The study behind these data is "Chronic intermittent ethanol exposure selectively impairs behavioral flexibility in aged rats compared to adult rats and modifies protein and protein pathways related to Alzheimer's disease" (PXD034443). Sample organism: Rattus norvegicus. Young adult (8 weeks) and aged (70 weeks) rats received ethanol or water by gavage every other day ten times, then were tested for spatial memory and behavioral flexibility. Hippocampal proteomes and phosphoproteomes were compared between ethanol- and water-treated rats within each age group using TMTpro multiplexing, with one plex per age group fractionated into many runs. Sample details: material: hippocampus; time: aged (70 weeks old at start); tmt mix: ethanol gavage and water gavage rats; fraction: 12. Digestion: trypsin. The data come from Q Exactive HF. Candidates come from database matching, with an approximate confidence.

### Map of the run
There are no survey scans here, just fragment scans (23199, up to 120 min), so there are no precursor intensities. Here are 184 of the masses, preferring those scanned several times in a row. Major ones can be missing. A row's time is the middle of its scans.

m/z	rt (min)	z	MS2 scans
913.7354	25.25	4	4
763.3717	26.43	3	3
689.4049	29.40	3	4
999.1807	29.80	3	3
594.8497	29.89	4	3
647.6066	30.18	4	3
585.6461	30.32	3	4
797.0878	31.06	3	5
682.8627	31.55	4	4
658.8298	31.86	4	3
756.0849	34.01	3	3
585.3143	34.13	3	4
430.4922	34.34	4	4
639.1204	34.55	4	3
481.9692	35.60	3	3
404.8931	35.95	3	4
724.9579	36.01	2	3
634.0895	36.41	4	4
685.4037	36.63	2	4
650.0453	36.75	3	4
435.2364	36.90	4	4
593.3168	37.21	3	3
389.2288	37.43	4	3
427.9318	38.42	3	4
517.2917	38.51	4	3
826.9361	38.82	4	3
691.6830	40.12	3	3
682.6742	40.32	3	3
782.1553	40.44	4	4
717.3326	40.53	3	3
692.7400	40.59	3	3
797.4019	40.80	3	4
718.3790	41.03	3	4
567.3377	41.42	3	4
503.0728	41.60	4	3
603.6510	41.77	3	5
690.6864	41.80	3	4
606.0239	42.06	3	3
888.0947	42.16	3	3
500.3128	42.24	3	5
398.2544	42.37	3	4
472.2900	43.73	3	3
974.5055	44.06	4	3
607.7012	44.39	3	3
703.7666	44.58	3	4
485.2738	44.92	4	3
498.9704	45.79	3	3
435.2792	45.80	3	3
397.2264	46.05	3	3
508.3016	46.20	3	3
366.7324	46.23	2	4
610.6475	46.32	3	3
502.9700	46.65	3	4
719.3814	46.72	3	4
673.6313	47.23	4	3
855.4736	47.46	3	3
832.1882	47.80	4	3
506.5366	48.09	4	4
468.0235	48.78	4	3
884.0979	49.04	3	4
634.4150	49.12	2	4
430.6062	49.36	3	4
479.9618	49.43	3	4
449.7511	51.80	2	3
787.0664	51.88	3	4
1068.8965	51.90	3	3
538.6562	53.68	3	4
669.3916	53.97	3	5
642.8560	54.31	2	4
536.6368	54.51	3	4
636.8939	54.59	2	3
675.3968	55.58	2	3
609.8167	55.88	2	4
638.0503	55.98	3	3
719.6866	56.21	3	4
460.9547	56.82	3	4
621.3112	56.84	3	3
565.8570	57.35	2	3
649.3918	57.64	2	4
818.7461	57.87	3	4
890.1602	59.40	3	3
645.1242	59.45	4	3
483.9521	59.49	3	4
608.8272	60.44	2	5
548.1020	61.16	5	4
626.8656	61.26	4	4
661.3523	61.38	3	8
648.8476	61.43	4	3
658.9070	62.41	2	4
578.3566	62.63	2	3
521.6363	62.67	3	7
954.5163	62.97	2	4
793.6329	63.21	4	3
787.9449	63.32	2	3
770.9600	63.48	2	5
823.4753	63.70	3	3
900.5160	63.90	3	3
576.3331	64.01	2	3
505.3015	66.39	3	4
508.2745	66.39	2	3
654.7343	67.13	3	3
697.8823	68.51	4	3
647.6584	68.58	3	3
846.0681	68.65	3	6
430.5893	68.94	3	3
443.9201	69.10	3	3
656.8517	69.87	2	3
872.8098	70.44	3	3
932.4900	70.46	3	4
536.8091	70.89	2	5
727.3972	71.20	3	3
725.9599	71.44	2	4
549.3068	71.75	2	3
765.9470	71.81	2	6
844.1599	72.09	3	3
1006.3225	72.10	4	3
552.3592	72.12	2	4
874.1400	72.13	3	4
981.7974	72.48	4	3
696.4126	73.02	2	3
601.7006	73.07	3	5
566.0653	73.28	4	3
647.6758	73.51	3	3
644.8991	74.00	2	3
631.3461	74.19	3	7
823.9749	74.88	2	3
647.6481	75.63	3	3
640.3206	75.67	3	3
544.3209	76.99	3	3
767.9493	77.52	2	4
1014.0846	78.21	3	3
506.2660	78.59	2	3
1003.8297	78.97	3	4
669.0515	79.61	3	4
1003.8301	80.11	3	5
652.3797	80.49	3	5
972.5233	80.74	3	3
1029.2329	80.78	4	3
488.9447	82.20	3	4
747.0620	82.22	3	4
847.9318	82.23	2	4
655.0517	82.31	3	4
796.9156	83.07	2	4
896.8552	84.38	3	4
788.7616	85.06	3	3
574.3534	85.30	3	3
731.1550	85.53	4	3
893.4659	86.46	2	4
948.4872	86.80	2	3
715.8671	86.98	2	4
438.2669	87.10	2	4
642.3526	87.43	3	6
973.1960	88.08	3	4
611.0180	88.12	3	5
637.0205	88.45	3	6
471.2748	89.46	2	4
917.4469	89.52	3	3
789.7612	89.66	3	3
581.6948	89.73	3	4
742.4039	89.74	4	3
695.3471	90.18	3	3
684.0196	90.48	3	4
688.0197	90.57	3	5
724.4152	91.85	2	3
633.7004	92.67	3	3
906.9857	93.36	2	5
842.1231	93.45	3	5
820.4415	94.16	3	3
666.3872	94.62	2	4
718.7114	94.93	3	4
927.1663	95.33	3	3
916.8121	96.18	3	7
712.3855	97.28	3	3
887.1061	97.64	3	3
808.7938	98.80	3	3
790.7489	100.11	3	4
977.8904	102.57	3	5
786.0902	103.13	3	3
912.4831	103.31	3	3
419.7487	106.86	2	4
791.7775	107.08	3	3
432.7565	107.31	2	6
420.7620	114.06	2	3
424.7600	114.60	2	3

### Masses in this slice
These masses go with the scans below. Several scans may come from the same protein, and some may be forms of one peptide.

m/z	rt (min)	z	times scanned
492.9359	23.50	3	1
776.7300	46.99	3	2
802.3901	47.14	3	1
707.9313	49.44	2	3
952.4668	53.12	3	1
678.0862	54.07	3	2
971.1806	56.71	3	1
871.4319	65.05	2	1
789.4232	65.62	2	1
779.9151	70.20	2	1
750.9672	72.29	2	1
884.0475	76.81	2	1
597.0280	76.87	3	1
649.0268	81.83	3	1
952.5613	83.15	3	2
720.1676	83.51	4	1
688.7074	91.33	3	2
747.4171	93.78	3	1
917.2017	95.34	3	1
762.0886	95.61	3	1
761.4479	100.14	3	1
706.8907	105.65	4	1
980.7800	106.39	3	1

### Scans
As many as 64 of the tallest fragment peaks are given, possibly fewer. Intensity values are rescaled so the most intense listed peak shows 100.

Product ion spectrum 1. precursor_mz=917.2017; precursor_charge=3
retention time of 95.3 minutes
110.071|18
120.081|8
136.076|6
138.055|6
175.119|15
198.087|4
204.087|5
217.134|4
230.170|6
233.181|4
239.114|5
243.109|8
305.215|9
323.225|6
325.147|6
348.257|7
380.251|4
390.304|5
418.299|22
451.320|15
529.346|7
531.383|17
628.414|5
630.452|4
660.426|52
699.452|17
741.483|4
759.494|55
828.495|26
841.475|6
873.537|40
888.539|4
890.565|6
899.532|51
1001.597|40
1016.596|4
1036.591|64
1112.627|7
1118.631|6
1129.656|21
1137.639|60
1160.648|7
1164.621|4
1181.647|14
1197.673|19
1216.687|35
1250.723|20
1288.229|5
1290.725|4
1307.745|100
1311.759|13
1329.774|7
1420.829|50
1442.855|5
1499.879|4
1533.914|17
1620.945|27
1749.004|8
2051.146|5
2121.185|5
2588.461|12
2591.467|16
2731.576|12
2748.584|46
Peptide: (+304.21)-LLEVNQQSLLGLTHAEAVQLLR
Match confidence: near certain
Protein: Scribble planar cell polarity protein (Scrib, A0ABK0LKA1)
Assignments:
immonium H	110.071
y1	175.119
internal-TH	239.114
internal-NQ	243.109
tag ion	305.215
a1	390.304
b1	418.299
y4	529.346
b2	531.383
y5	628.414
b3	660.426
y6	699.452
b4-H2O	741.483
b4	759.494
y7	828.495
b5	873.537
y8	899.532
b6	1001.597
y9	1036.591
b7-NH3	1112.627
b7	1129.656
y10	1137.639
b8	1216.687
y11	1250.723
y12-NH3	1290.725
y12	1307.745
b9-H2O	1311.759
b9	1329.774
y13	1420.829
b10	1442.855
b11	1499.879
y14	1533.914
y15	1620.945
y16	1749.004
b16	2051.146

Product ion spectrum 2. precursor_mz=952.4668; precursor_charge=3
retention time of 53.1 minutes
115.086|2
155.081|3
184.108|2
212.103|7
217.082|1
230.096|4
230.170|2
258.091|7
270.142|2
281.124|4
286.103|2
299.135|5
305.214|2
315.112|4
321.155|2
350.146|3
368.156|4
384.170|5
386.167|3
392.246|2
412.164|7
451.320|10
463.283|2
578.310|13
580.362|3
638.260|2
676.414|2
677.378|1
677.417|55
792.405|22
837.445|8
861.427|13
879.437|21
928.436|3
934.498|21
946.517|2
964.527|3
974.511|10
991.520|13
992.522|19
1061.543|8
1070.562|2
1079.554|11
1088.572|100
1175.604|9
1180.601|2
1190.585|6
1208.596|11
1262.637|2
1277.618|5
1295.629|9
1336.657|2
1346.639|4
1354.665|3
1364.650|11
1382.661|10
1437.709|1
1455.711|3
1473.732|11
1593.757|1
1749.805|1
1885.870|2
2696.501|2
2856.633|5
Peptide: (+304.21)-SADVDSLSESSPNSSPGPC(+57.02)PEK(+304.21)
Match confidence: near certain
Protein: RGD1565232 (Predicted) (Enho, A6IIW2)
Assignments:
internal-PG	155.081
internal-PN-CO	184.108
internal-PN	212.103
internal-SE	217.082
internal-PC(+57.02)-CO	230.096
internal-PC(+57.02)	258.091
internal-SPN-H2O	281.124
internal-SPN	299.135
tag ion	305.214
internal-GPC(+57.02)	315.112
internal-SSPN	386.167
b1	392.246
internal-PGPC(+57.02)	412.164
y1	451.320
b2	463.283
b3	578.310
y2	580.362
internal-PGPC(+57.02)PE	638.260
b4	677.378
y3	677.417
b5	792.405
y4	837.445
b6-H2O	861.427
b6	879.437
y5	934.498
a7	964.527
b7-H2O	974.511
y6	991.520
b7	992.522
b8-H2O	1061.543
y7-H2O	1070.562
b8	1079.554
y7	1088.572
y8	1175.604
a9	1180.601
b9-H2O	1190.585
b9	1208.596
y9	1262.637
b10-H2O	1277.618
b10	1295.629
a11	1354.665
b11-H2O	1364.650
b11	1382.661
y11-H2O	1455.711
y11	1473.732
b13	1593.757
b15-H2O	1749.805

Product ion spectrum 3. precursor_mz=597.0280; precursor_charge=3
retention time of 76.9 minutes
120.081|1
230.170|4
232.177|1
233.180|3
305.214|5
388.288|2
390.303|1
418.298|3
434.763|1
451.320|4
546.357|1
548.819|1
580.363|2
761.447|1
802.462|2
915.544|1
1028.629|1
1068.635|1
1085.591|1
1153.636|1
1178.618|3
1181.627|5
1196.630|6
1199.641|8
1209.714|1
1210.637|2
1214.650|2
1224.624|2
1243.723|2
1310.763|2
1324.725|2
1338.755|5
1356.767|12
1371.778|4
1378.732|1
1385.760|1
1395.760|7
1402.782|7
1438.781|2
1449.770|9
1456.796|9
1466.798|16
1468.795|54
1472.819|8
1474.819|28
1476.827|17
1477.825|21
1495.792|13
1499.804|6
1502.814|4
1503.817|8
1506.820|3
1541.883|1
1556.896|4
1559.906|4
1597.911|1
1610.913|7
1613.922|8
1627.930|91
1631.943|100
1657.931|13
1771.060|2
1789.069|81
Peptide: no peptide assigned

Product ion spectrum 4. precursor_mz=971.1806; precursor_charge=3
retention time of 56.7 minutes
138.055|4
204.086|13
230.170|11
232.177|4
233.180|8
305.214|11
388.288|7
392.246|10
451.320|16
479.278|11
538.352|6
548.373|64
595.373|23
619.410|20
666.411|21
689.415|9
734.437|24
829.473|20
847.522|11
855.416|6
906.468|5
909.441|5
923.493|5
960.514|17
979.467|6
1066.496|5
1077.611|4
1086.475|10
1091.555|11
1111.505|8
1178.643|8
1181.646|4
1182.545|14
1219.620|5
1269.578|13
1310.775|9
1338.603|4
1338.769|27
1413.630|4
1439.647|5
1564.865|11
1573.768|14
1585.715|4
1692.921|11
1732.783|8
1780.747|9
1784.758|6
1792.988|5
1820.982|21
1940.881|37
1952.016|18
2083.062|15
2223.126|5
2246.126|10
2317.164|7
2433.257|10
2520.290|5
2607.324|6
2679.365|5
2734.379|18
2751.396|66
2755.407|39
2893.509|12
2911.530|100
Peptide: (+304.21)-SSPLGC(+57.02)K(+304.21)PEQQMMYAGSK(+304.21)
Match confidence: near certain
Protein: Glia maturation factor beta (Gmfb, Q63228)
Assignments:
tag ion	305.214
b1	392.246
y1	451.320
b2	479.278
y2	538.352
y3	595.373
y4	666.411
b4	689.415
y5	829.473
b6	906.468
y6	960.514
y7	1091.555
y8	1219.620
a7	1310.775
b7	1338.769
b9	1564.865
y11	1573.768
b10	1692.921
a11	1792.988
b11	1820.982
b12	1952.016
b13	2083.062
y14	2223.126
b14	2246.126
b15	2317.164
y16	2433.257
y17	2520.290
precursor	2911.530

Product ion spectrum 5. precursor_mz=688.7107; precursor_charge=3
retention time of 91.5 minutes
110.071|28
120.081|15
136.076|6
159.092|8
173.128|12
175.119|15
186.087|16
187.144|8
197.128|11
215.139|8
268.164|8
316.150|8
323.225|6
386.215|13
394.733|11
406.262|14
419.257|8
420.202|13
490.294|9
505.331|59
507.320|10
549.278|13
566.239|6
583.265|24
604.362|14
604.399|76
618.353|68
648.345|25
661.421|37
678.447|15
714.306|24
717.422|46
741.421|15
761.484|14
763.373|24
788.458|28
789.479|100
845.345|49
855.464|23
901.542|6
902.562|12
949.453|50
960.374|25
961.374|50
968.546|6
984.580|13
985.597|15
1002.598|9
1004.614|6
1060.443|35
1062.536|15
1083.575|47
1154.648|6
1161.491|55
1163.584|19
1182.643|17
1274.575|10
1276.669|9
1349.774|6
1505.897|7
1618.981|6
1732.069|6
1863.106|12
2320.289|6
Peptide: (+304.21)-NAQVALTIWDVYGPGR
Match confidence: near certain
Protein: Phosphatidylinositol 3-kinase catalytic subunit type 3 (Pik3c3, O88763)
Assignments:
immonium Y	136.076
immonium W	159.092
y1	175.119
y4	386.215
b1	419.257
b2	490.294
y5	549.278
b3	618.353
y6	648.345
b4	717.422
y7	763.373
b5	788.458
b6	901.542
y8	949.453
b7-H2O	984.580
b7	1002.598
y9	1062.536
y10	1163.584
y11	1276.669
Another precursor seems to contribute: (+304.21)-TVVGQITVDMMYGGMR (3+, m/z 688.02): y4 420.202, b2 505.331, y5 583.265, b3 604.399, b4 661.421, y6 714.306, b5 789.479, y7 845.345, b6 902.562, y8 960.374

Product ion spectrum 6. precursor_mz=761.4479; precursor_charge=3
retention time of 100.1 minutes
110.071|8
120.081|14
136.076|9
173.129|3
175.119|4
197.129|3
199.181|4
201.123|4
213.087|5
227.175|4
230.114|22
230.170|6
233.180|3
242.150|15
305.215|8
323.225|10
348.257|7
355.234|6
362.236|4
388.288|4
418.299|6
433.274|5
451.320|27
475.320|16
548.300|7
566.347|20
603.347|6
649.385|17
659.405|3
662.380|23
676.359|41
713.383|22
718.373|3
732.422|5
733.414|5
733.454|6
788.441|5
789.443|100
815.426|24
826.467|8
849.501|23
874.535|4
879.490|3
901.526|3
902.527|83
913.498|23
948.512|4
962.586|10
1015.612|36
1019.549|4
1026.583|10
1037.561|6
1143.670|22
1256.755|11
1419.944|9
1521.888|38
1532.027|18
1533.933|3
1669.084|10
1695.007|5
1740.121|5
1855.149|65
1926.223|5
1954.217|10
Peptide: (+304.21)-QDQLILQIISLM(+15.99)DK(+304.21)
Match confidence: near certain
Protein: Phosphatidylinositol 3-kinase catalytic subunit type 3 (Pik3c3, O88763)
Assignments:
internal-IS-CO	173.129
internal-LI-CO	199.181
internal-IS	201.123
internal-LI	227.175
internal-QL	242.150
tag ion	305.215
internal-QLI	355.234
b1	433.274
y1	451.320
b2	548.300
y2	566.347
y3-CH4SO	649.385
b3	676.359
y3	713.383
b4	789.443
y4	826.467
y5-CH4SO	849.501
a5	874.535
b5	902.527
y5	913.498
y6-CH4SO	962.586
b6	1015.612
y6	1026.583
b7	1143.670
b8	1256.755

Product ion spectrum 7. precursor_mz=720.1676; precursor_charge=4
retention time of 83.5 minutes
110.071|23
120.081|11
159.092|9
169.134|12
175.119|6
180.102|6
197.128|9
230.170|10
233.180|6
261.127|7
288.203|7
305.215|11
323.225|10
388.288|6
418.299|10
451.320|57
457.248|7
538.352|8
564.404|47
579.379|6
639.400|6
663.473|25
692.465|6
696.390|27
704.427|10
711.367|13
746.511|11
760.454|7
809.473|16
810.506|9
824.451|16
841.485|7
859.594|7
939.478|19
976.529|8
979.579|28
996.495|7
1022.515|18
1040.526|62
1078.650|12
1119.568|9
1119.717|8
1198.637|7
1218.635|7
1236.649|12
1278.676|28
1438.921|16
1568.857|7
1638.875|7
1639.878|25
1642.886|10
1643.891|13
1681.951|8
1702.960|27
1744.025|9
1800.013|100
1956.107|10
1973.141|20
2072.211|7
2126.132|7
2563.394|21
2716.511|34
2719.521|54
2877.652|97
Peptide: (+304.21)-LYDILGVPPGASENELK(+304.21)K(+304.21), carrying a sodium ion in place of a proton (+21.982 Da) at an undetermined site
Match confidence: very likely
Protein: DnaJ homolog subfamily A member 2 (Dnaja2, O35824)
Assignments:
tag ion	305.215
b1	418.299
y1	451.320
b3	696.390
b4	809.473
b6	979.579
b7	1078.650
b13	1638.875
y10	1702.960
y11	1800.013
y13	1956.107
precursor	2877.652

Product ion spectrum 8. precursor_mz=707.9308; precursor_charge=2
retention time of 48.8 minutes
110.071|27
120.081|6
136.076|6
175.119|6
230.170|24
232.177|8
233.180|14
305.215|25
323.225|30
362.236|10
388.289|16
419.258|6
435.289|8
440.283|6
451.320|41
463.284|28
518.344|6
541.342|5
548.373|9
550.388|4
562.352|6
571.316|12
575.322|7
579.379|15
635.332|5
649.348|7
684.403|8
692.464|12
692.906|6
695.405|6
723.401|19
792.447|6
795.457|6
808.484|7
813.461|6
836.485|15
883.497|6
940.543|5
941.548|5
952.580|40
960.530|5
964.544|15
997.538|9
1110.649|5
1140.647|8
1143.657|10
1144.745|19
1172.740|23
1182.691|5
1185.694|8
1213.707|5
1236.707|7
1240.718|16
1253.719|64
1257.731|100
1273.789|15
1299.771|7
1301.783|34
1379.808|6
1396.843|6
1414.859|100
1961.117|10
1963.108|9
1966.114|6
Peptide: (+304.21)-GTPYLQK(+304.21)
Match confidence: near certain
Protein: Dynamin-1 (Dnm1, P21575)
Assignments:
immonium Y	136.076
tag ion	305.215
b1	362.236
a2	435.289
y1	451.320
b2	463.284
y2-NH3	562.352
y2	579.379
y3	692.464
a4	695.405
b4	723.401
a5	808.484
b5	836.485
y5	952.580
b6	964.544
precursor	1414.859

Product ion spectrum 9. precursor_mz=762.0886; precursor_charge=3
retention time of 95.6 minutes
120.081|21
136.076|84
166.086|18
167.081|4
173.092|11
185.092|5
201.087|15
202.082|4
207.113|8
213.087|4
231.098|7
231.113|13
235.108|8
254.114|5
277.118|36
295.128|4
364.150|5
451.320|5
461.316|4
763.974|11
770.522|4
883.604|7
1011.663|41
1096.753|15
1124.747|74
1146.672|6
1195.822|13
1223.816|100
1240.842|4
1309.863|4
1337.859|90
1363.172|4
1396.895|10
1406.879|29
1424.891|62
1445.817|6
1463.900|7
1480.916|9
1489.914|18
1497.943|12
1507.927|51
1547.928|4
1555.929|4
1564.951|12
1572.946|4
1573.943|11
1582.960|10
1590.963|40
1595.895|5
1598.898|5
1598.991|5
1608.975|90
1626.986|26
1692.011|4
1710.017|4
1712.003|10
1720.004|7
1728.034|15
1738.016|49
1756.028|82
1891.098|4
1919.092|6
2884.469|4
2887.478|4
Peptide: (+304.21)-RPLVLQLVNSTTEYAEF
Match confidence: near certain
Protein: Dynamin-1 (Dnm1, P21575)
Assignments:
immonium F	120.081
immonium Y	136.076
y1	166.086
internal-AE-CO	173.092
internal-AE	201.087
internal-NS	202.082
internal-YA-CO	207.113
internal-TE-H2O	213.087
internal-TE	231.098
internal-YA	235.108
y2-H2O	277.118
y2	295.128
internal-EYA	364.150
b1	461.316
b4	770.522
b5	883.604
b6	1011.663
a7	1096.753
b7	1124.747
a8	1195.822
b8	1223.816
a9	1309.863
b9	1337.859
a10	1396.895
b10-H2O	1406.879
b10	1424.891
b11-H2O	1507.927
a12	1598.991
b12-H2O	1608.975
b12	1626.986
a13	1728.034
b13-H2O	1738.016
b13	1756.028
a14	1891.098
b14	1919.092

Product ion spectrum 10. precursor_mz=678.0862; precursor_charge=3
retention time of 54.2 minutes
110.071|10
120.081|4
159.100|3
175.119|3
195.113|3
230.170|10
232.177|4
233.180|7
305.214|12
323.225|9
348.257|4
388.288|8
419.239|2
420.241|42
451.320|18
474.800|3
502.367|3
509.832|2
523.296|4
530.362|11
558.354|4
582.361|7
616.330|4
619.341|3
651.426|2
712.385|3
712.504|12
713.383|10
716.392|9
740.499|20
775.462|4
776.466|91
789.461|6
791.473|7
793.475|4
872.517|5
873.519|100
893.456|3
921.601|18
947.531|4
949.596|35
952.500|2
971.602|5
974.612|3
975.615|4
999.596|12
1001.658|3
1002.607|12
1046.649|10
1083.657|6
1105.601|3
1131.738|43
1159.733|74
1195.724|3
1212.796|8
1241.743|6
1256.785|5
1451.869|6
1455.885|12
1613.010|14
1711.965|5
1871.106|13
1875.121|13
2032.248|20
Peptide: (+304.21)-DPK(+304.21)PLPPPMK(+304.21)
Match confidence: near certain
Protein: Phosphatidylinositol 3-kinase catalytic subunit type 3 (Pik3c3, O88763)
Assignments:
internal-PP	195.113
tag ion	305.214
b1	420.241
y1	451.320
internal-PK(+304.21)-CO	502.367
internal-PK(+304.21)	530.362
y2	582.361
internal-PK(+304.21)PL	740.499
y4	776.466
b9++	791.473
y5	873.519
a3	921.601
b3	949.596
b4	1046.649
y7	1083.657
a5	1131.738
b5	1159.733
b6	1256.785
y9	1613.010
precursor	2032.248

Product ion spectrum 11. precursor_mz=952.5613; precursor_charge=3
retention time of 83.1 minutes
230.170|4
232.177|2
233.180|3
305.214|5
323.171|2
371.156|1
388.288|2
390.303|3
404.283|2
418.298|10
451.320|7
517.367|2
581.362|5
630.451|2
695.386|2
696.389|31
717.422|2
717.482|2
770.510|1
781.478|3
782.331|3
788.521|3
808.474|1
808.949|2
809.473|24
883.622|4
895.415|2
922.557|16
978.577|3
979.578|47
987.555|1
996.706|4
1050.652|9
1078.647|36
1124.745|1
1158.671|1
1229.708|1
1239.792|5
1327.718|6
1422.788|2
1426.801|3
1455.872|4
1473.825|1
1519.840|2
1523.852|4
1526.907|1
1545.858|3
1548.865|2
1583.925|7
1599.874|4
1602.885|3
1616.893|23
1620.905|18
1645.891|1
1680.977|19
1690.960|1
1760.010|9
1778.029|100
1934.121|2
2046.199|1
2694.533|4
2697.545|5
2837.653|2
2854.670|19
Against scan 7, this peptide measures about 21.98 Da lighter. The peaks in common include that scan's b1, b3, b4, b6, b7 and y1. Shifted by that mass: scan 7's b13 to 1616.893, y10 to 1680.977, y11 to 1778.029, y13 to 1934.121.
Peptide: (+304.21)-LYDILGVPPGASENELK(+304.21)K(+304.21)
Match confidence: near certain
Protein: DnaJ homolog subfamily A member 2 (Dnaja2, O35824)
Assignments:
tag ion	305.214
internal-PPGA	323.171
a1	390.303
b1	418.298
y1	451.320
b2	581.362
b3	696.389
a4	781.478
b4	809.473
y2	883.622
b5	922.557
b6	979.578
y3	996.706
a7	1050.652
b7	1078.647
y5	1239.792
y7	1455.872
y8	1526.907
y9	1583.925
b13	1616.893
y10	1680.977
y11-H2O	1760.010
y11	1778.029
y13	1934.121

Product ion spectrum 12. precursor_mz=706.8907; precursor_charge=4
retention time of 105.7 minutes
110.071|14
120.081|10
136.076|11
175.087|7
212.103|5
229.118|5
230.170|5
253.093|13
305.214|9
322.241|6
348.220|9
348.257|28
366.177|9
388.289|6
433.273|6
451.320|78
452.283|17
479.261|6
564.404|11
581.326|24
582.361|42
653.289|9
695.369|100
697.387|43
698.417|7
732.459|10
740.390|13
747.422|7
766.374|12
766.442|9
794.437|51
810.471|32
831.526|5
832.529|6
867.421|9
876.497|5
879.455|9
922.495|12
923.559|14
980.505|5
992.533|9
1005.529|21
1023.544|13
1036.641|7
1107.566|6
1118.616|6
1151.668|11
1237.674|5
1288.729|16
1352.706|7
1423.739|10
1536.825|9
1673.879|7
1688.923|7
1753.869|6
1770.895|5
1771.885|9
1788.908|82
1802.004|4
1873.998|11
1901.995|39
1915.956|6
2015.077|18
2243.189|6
Peptide: (+304.21)-FENVQTLTDAIHDIILDMK(+304.21)
Match confidence: near certain
Protein: Inositol polyphosphate-5-phosphatase F (Inpp5f, A0A8I5ZLP4)
Assignments:
immonium H	110.071
immonium F	120.081
internal-DI	229.118
internal-HD	253.093
tag ion	305.214
internal-IHD	366.177
y1	451.320
b1	452.283
internal-IHDI	479.261
b2	581.326
y2	582.361
b3	695.369
y3	697.387
a4	766.442
b4	794.437
y4	810.471
b5	922.495
y5	923.559
b6-H2O	1005.529
b6	1023.544
y6	1036.641
b7-H2O	1118.616
y7	1151.668
b8	1237.674
y8	1288.729
b9	1352.706
b10	1423.739
b11	1536.825
b12	1673.879
y12	1688.923
b13-H2O	1770.895
b13-NH3	1771.885
b13	1788.908
y13	1802.004
a14	1873.998
b14	1901.995
b15	2015.077
b17	2243.189

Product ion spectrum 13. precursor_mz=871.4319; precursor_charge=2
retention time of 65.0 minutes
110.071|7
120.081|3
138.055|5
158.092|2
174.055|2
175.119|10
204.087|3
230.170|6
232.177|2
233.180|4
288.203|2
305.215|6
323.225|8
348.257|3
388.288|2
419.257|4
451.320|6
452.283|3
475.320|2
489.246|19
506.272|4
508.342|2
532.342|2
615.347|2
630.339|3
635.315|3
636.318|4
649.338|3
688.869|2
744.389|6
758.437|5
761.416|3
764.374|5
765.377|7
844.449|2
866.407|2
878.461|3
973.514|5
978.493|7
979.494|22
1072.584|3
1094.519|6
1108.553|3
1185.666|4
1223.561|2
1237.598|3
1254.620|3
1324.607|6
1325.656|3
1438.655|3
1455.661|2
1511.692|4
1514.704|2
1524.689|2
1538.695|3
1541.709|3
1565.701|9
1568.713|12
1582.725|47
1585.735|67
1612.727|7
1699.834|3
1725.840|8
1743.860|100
Peptide: (+304.21)-NTEDLTEEW(+31.99)LR
Match confidence: toss-up
Protein: Glia maturation factor beta (Gmfb, Q63228), if the peptide is right
Assignments:
y1-NH3	158.092
y1	175.119
y2	288.203
tag ion	305.215
b1	419.257
y3-NH3	489.246
y3	506.272
y4	635.315
b4	764.374

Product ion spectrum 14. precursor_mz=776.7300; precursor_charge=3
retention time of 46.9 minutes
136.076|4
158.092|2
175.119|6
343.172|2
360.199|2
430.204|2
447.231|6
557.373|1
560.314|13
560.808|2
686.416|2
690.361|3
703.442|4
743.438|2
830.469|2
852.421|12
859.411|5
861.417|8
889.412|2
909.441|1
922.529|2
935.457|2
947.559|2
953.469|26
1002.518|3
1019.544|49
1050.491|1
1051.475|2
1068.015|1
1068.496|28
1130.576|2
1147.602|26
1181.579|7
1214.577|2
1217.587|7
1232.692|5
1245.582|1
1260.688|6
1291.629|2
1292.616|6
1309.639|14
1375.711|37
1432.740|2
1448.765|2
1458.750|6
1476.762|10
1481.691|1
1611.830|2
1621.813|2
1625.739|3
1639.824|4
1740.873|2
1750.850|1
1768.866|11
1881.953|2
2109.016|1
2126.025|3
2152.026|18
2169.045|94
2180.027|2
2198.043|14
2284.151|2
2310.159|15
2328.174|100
Peptide: (+304.21)-RIEGSGDQIDTYELSGGAR
Match confidence: near certain
Protein: Dynamin-1 (Dnm1, P21575)
Assignments:
immonium Y	136.076
y1-NH3	158.092
y1	175.119
y4-NH3	343.172
y4	360.199
y5-NH3	430.204
y5	447.231
b2-NH3	557.373
y6	560.314
b3-NH3	686.416
b3	703.442
b4-NH3	743.438
b5-NH3	830.469
y8	852.421
y9-H2O	935.457
y9	953.469
b7-NH3	1002.518
b7	1019.544
y10-H2O	1050.491
y10-NH3	1051.475
y10	1068.496
b8-NH3	1130.576
b8	1147.602
y11	1181.579
a9	1232.692
b9	1260.688
y12-H2O	1291.629
y12-NH3	1292.616
y12	1309.639
b10	1375.711
a11	1448.765
b11-H2O	1458.750
b11	1476.762
y14	1481.691
a12	1611.830
b12-H2O	1621.813
y16	1625.739
b12	1639.824
a13	1740.873
b13-H2O	1750.850
b13	1768.866
b14	1881.953
precursor	2328.174

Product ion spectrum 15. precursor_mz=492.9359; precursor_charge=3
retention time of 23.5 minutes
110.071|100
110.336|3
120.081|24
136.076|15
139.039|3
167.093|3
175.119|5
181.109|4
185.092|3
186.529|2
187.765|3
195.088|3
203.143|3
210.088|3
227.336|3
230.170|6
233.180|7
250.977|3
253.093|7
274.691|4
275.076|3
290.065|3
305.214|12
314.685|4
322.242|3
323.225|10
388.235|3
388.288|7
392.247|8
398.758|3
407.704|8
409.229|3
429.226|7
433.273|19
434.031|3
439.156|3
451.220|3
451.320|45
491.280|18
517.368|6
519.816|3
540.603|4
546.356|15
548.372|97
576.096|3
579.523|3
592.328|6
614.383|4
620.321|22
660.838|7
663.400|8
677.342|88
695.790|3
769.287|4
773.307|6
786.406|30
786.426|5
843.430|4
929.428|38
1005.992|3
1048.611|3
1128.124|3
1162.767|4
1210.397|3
Peptide: (+304.21)-GEEGHDPK(+304.21)
Match confidence: near certain
Protein: Heterogeneous nuclear ribonucleoprotein A3 (Hnrnpa3, Q6URK4)
Assignments:
immonium H	110.071
internal-GH-CO	167.093
internal-GH	195.088
internal-HD	253.093
y2++	274.691
tag ion	305.214
b5++	407.704
internal-EGHD	439.156
y1	451.320
b2	491.280
y2	548.372
a3	592.328
b3	620.321
y3	663.400
b4	677.342
b6	929.428

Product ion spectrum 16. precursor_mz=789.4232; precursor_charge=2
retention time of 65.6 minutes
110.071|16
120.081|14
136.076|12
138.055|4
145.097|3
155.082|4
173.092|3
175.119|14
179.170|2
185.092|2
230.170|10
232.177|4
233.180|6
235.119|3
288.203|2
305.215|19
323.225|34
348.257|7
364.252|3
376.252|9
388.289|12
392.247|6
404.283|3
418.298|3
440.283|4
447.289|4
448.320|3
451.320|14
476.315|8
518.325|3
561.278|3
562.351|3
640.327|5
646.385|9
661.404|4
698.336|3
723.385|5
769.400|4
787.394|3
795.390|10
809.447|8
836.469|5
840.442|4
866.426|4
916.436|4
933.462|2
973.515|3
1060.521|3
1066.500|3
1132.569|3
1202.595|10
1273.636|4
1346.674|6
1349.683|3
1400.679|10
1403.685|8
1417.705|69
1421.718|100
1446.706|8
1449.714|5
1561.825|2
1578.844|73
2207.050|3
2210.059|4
Peptide: (+304.21)-AAAQYYLGNFR
Match confidence: near certain
Protein: Tetratricopeptide repeat domain 4 (Ttc4, A0ABK0LB98)
Assignments:
immonium F	120.081
immonium Y	136.076
y1	175.119
tag ion	305.215
a1	348.257
b1	376.252
b2	447.289
b3	518.325
b4	646.385
y6	769.400
b5	809.447
y8	1060.521
y10	1202.595

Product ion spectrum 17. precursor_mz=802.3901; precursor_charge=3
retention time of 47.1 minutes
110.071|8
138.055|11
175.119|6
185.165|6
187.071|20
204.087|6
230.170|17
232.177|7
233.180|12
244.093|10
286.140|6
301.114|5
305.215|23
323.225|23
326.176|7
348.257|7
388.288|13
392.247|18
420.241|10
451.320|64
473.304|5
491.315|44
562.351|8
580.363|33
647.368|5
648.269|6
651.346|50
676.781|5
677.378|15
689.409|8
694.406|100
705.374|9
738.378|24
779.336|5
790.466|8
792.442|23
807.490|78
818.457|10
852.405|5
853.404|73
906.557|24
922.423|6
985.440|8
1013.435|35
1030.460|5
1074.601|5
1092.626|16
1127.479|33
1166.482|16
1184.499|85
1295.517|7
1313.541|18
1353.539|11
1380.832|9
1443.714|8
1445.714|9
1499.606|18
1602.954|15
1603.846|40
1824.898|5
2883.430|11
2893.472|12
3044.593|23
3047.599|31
Peptide: (+304.21)-SVC(+57.02)SDC(+57.02)NGEGEVINEK(+304.21)
Match confidence: near certain
Protein: DnaJ homolog subfamily A member 2 (Dnaja2, O35824)
Assignments:
internal-GE	187.071
internal-NE	244.093
internal-GEV	286.140
internal-NGE	301.114
tag ion	305.215
b1	392.247
y1	451.320
b2-H2O	473.304
b2	491.315
y2-H2O	562.351
y2	580.363
b3	651.346
y3-NH3	677.378
y3	694.406
b4	738.378
y4-NH3	790.466
y4	807.490
b5	853.404
y5	906.557
a6	985.440
b6	1013.435
y7	1092.626
b7	1127.479
b8-H2O	1166.482
b8	1184.499
b9	1313.541
b10-NH3	1353.539
b11	1499.606

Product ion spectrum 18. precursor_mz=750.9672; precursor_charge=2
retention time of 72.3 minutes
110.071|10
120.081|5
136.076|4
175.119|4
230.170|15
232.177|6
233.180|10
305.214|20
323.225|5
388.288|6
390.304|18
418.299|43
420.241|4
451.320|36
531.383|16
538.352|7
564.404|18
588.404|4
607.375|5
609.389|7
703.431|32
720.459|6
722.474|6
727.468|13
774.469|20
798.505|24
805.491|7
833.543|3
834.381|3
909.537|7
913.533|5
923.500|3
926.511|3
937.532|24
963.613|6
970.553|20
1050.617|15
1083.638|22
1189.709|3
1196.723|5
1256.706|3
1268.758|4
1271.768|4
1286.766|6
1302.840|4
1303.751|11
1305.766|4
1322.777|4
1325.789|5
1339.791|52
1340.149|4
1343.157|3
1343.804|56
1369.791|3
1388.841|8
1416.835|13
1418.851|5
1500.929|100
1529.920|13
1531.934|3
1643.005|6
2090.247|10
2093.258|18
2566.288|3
Peptide: (+304.21)-IIGDAYLK(+304.21)
Match confidence: near certain
Protein: Inositol polyphosphate-5-phosphatase F (Inpp5f, A0A8I5ZLP4)
Assignments:
immonium Y	136.076
tag ion	305.214
a1	390.304
b1	418.299
y1	451.320
b2	531.383
y2	564.404
b3	588.404
b4	703.431
y3	727.468
b5	774.469
y4	798.505
a6	909.537
y5	913.533
b6	937.532
y6	970.553
b7	1050.617
y7	1083.638
precursor	1500.929

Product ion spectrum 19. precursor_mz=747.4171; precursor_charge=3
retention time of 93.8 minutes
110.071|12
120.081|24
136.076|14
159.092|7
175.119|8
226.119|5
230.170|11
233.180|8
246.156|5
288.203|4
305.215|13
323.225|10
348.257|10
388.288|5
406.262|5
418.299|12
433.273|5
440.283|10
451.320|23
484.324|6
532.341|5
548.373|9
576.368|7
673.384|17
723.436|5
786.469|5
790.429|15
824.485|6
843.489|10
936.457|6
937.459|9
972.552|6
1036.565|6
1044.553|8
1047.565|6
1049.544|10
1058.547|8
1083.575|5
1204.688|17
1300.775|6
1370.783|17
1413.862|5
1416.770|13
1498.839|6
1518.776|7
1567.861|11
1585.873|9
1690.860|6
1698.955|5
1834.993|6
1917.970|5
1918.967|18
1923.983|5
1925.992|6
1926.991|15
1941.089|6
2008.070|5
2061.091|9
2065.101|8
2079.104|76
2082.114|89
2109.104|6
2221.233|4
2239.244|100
Peptide: (+304.21)-TGLFTPDLAFEATVK(+304.21), carrying a sodium ion in place of a proton (+21.982 Da) at an undetermined site
Match confidence: very likely
Protein: Dynamin-1 (Dnm1, P21575)
Assignments:
immonium F	120.081
tag ion	305.215
b1	406.262
y1	451.320
a3	548.373
b3	576.368
b4	723.436
b5	824.485
b7	1036.565
y8	1204.688
y10	1416.770
b11	1518.776
b13	1690.860
y14	1834.993

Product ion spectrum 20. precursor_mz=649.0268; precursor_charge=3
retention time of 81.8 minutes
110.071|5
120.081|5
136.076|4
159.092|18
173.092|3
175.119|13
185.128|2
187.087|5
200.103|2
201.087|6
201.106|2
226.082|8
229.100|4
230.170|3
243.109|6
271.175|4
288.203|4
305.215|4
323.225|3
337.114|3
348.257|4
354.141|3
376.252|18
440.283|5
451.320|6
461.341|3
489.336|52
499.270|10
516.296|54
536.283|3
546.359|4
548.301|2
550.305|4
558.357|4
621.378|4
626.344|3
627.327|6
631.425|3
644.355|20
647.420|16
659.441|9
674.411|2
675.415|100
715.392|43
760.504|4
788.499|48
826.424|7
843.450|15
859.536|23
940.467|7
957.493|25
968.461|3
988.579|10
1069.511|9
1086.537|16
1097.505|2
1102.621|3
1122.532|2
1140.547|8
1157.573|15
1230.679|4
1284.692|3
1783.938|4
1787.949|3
Peptide: (+304.21)-ALWLAENQAQPMLR
Match confidence: near certain
Protein: Scribble planar cell polarity protein (Scrib, A0ABK0LKA1)
Assignments:
immonium W	159.092
internal-AE-CO	173.092
y1	175.119
internal-LA	185.128
internal-QA	200.103
internal-AE	201.087
internal-PM-CO	201.106
internal-PM	229.100
internal-NQ	243.109
y2-NH3	271.175
y2	288.203
tag ion	305.215
a1	348.257
b1	376.252
a2	461.341
b2	489.336
y4-NH3	499.270
y4	516.296
y5-NH3	627.327
y5	644.355
a3	647.420
b3	675.415
y6	715.392
a4	760.504
b4	788.499
y7-NH3	826.424
y7	843.450
b5	859.536
y8-NH3	940.467
y8	957.493
b6	988.579
y9-NH3	1069.511
y9	1086.537
b7	1102.621
y10-NH3	1140.547
y10	1157.573
b8	1230.679
b9-NH3	1284.692

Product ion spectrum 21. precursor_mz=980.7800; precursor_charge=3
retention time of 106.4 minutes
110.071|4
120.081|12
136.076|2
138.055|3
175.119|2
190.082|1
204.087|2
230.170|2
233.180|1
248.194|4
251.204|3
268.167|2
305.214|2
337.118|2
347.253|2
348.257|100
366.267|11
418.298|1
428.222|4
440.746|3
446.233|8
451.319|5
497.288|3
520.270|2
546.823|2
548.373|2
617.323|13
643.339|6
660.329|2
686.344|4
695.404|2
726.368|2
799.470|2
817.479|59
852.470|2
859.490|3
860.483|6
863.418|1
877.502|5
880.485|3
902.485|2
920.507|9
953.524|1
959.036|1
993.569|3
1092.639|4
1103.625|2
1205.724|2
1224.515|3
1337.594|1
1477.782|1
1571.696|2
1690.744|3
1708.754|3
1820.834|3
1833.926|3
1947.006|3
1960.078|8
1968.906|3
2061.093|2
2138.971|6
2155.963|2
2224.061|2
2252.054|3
Peptide: (+304.21)-EGSGGGGGMDDIFSHIFGGGLFGFM(+15.99)GN
Match confidence: very likely
Protein: DnaJ homolog subfamily A member 2 (Dnaja2, O35824)
Assignments:
immonium H	110.071
immonium F	120.081
y2	190.082
tag ion	305.214
y3	337.118
b4-H2O	617.323
b8	863.418
b11	1224.515
b12	1337.594
b14	1571.696
b15-H2O	1690.744
b15	1708.754
b17	1968.906

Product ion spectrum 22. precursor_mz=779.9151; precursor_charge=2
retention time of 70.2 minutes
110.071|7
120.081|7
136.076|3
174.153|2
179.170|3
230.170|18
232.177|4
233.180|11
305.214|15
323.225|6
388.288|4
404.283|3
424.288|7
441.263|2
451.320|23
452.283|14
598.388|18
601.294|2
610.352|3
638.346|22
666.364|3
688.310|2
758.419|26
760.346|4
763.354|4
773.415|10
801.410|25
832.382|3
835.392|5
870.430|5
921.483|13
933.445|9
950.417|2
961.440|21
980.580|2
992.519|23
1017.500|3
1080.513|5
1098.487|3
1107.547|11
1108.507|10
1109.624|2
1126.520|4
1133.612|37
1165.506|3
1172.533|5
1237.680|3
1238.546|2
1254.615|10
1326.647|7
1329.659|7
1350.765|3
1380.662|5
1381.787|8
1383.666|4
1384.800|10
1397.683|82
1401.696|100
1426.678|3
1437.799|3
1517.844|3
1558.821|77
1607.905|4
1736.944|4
Peptide: (+304.21)-FDAYC(+57.02)FK(+304.21)
Match confidence: near certain
Protein: Versican core protein (Fragments) (Vcan, Q9ERB4)
Assignments:
immonium F	120.081
immonium Y	136.076
tag ion	305.214
a1	424.288
y1	451.320
b1	452.283
y2	598.388
a3	610.352
b3	638.346
y3	758.419
a4	773.415
b4	801.410
y4	921.483
a5	933.445
b5	961.440
y5	992.519
a6	1080.513
y6	1107.547
b6	1108.507
precursor	1558.821

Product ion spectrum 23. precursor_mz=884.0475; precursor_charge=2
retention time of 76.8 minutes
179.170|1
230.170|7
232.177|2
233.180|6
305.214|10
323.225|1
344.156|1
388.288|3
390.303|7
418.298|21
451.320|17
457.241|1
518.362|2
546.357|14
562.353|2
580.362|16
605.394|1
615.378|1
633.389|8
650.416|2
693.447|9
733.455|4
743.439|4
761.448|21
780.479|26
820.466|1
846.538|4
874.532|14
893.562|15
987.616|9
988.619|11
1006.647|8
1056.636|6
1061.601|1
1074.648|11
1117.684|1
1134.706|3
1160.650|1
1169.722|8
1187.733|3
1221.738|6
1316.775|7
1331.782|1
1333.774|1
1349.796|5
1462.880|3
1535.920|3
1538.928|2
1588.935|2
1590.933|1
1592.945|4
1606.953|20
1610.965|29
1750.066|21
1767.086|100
Peptide: (+304.21)-LQSQLLSIEK(+304.21)
Match confidence: toss-up
Not ruled out: (+304.21)-LQSQLLSLEK(+304.21) [toss-up]
The I/L forms fit the peaks equally well.
Protein: Dynamin-1 (Dnm1, P21575) (or a close relative)
Assignments, taking the likeliest candidate:
tag ion	305.214
internal-QSQ	344.156
a1	390.303
b1	418.298
y1	451.320
internal-QSQL	457.241
a2	518.362
b2	546.357
y2-H2O	562.353
y2	580.362
a3	605.394
b3-H2O	615.378
b3	633.389
y3	693.447
a4	733.455
b4-H2O	743.439
b4	761.448
y4	780.479
a5	846.538
b5	874.532
y5	893.562
b6	987.616
b6 isotope	988.619
y6	1006.647
b7-H2O	1056.636
b7	1074.648
y7-NH3	1117.684
y7	1134.706
b8-H2O	1169.722
b8	1187.733
y8	1221.738
b9	1316.775
y9-H2O	1331.782
y9	1349.796
precursor	1767.086

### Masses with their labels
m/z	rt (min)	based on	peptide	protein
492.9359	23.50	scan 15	(+304.21)-GEEGHDPK(+304.21)	Hnrnpa3
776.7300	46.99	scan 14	(+304.21)-RIEGSGDQIDTYELSGGAR	Dnm1
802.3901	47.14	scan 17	(+304.21)-SVC(+57.02)SDC(+57.02)NGEGEVINEK(+304.21)	Dnaja2
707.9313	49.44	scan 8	(+304.21)-GTPYLQK(+304.21)	Dnm1
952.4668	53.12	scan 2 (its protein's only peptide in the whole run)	(+304.21)-SADVDSLSESSPNSSPGPC(+57.02)PEK(+304.21)	Enho (rests on one peptide)
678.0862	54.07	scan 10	(+304.21)-DPK(+304.21)PLPPPMK(+304.21)	Pik3c3
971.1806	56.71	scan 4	(+304.21)-SSPLGC(+57.02)K(+304.21)PEQQMMYAGSK(+304.21)	Gmfb
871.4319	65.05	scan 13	(+304.21)-NTEDLTEEW(+31.99)LR (only a guess)	Gmfb, if the peptide is right
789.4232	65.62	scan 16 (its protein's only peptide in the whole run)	(+304.21)-AAAQYYLGNFR	Ttc4 (rests on one peptide)
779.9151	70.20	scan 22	(+304.21)-FDAYC(+57.02)FK(+304.21)	Vcan
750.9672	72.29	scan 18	(+304.21)-IIGDAYLK(+304.21)	Inpp5f
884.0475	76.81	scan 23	(+304.21)-LQSQLLSIEK(+304.21) (I or L uncertain)	Dnm1 (or a close relative)
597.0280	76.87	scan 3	unknown	-
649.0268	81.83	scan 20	(+304.21)-ALWLAENQAQPMLR	Scrib
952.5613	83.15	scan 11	(+304.21)-LYDILGVPPGASENELK(+304.21)K(+304.21)	Dnaja2
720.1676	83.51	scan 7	(+304.21)-LYDILGVPPGASENELK(+304.21)K(+304.21) and a sodium ion in place of a proton (+21.982 Da), position not fixed by the fragments	Dnaja2
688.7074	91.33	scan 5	(+304.21)-NAQVALTIWDVYGPGR	Pik3c3
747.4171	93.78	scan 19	(+304.21)-TGLFTPDLAFEATVK(+304.21) plus a sodium ion in place of a proton (+21.982 Da), site not determined	Dnm1
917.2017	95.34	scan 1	(+304.21)-LLEVNQQSLLGLTHAEAVQLLR	Scrib
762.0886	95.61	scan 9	(+304.21)-RPLVLQLVNSTTEYAEF	Dnm1
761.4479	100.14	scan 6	(+304.21)-QDQLILQIISLM(+15.99)DK(+304.21)	Pik3c3
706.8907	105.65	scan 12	(+304.21)-FENVQTLTDAIHDIILDMK(+304.21)	Inpp5f
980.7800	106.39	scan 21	(+304.21)-EGSGGGGGMDDIFSHIFGGGLFGFM(+15.99)GN	Dnaja2

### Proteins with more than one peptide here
- Scans 1 and 20: 2 peptides of Scribble planar cell polarity protein (Scrib, A0ABK0LKA1). These scans cover residues 384-397 and 1141-1162 of its 1663 residues.
- Scans 5, 6 and 10: 3 peptides of Phosphatidylinositol 3-kinase catalytic subunit type 3 (Pik3c3, O88763). These scans cover residues 103-118, 643-656 and 769-778 of its 887 residues.
- Scans 7, 11, 17 and 21: 3 peptides of DnaJ homolog subfamily A member 2 (Dnaja2, O35824). These scans cover residues 9-26, 76-102 and 184-199 of its 412 residues.
- Scans 8, 9, 14, 19 and 23: 5 peptides of Dynamin-1 (Dnm1, P21575). These scans cover residues 67-83, 273-279, 300-309, 343-361 and 400-414 of its 864 residues. 1 of the peptides could also come from a close relative.
- Scans 12 and 18: 2 peptides of Inositol polyphosphate-5-phosphatase F (Inpp5f, A0A8I5ZLP4). These scans cover residues 395-402 and 428-446 of its 1140 residues.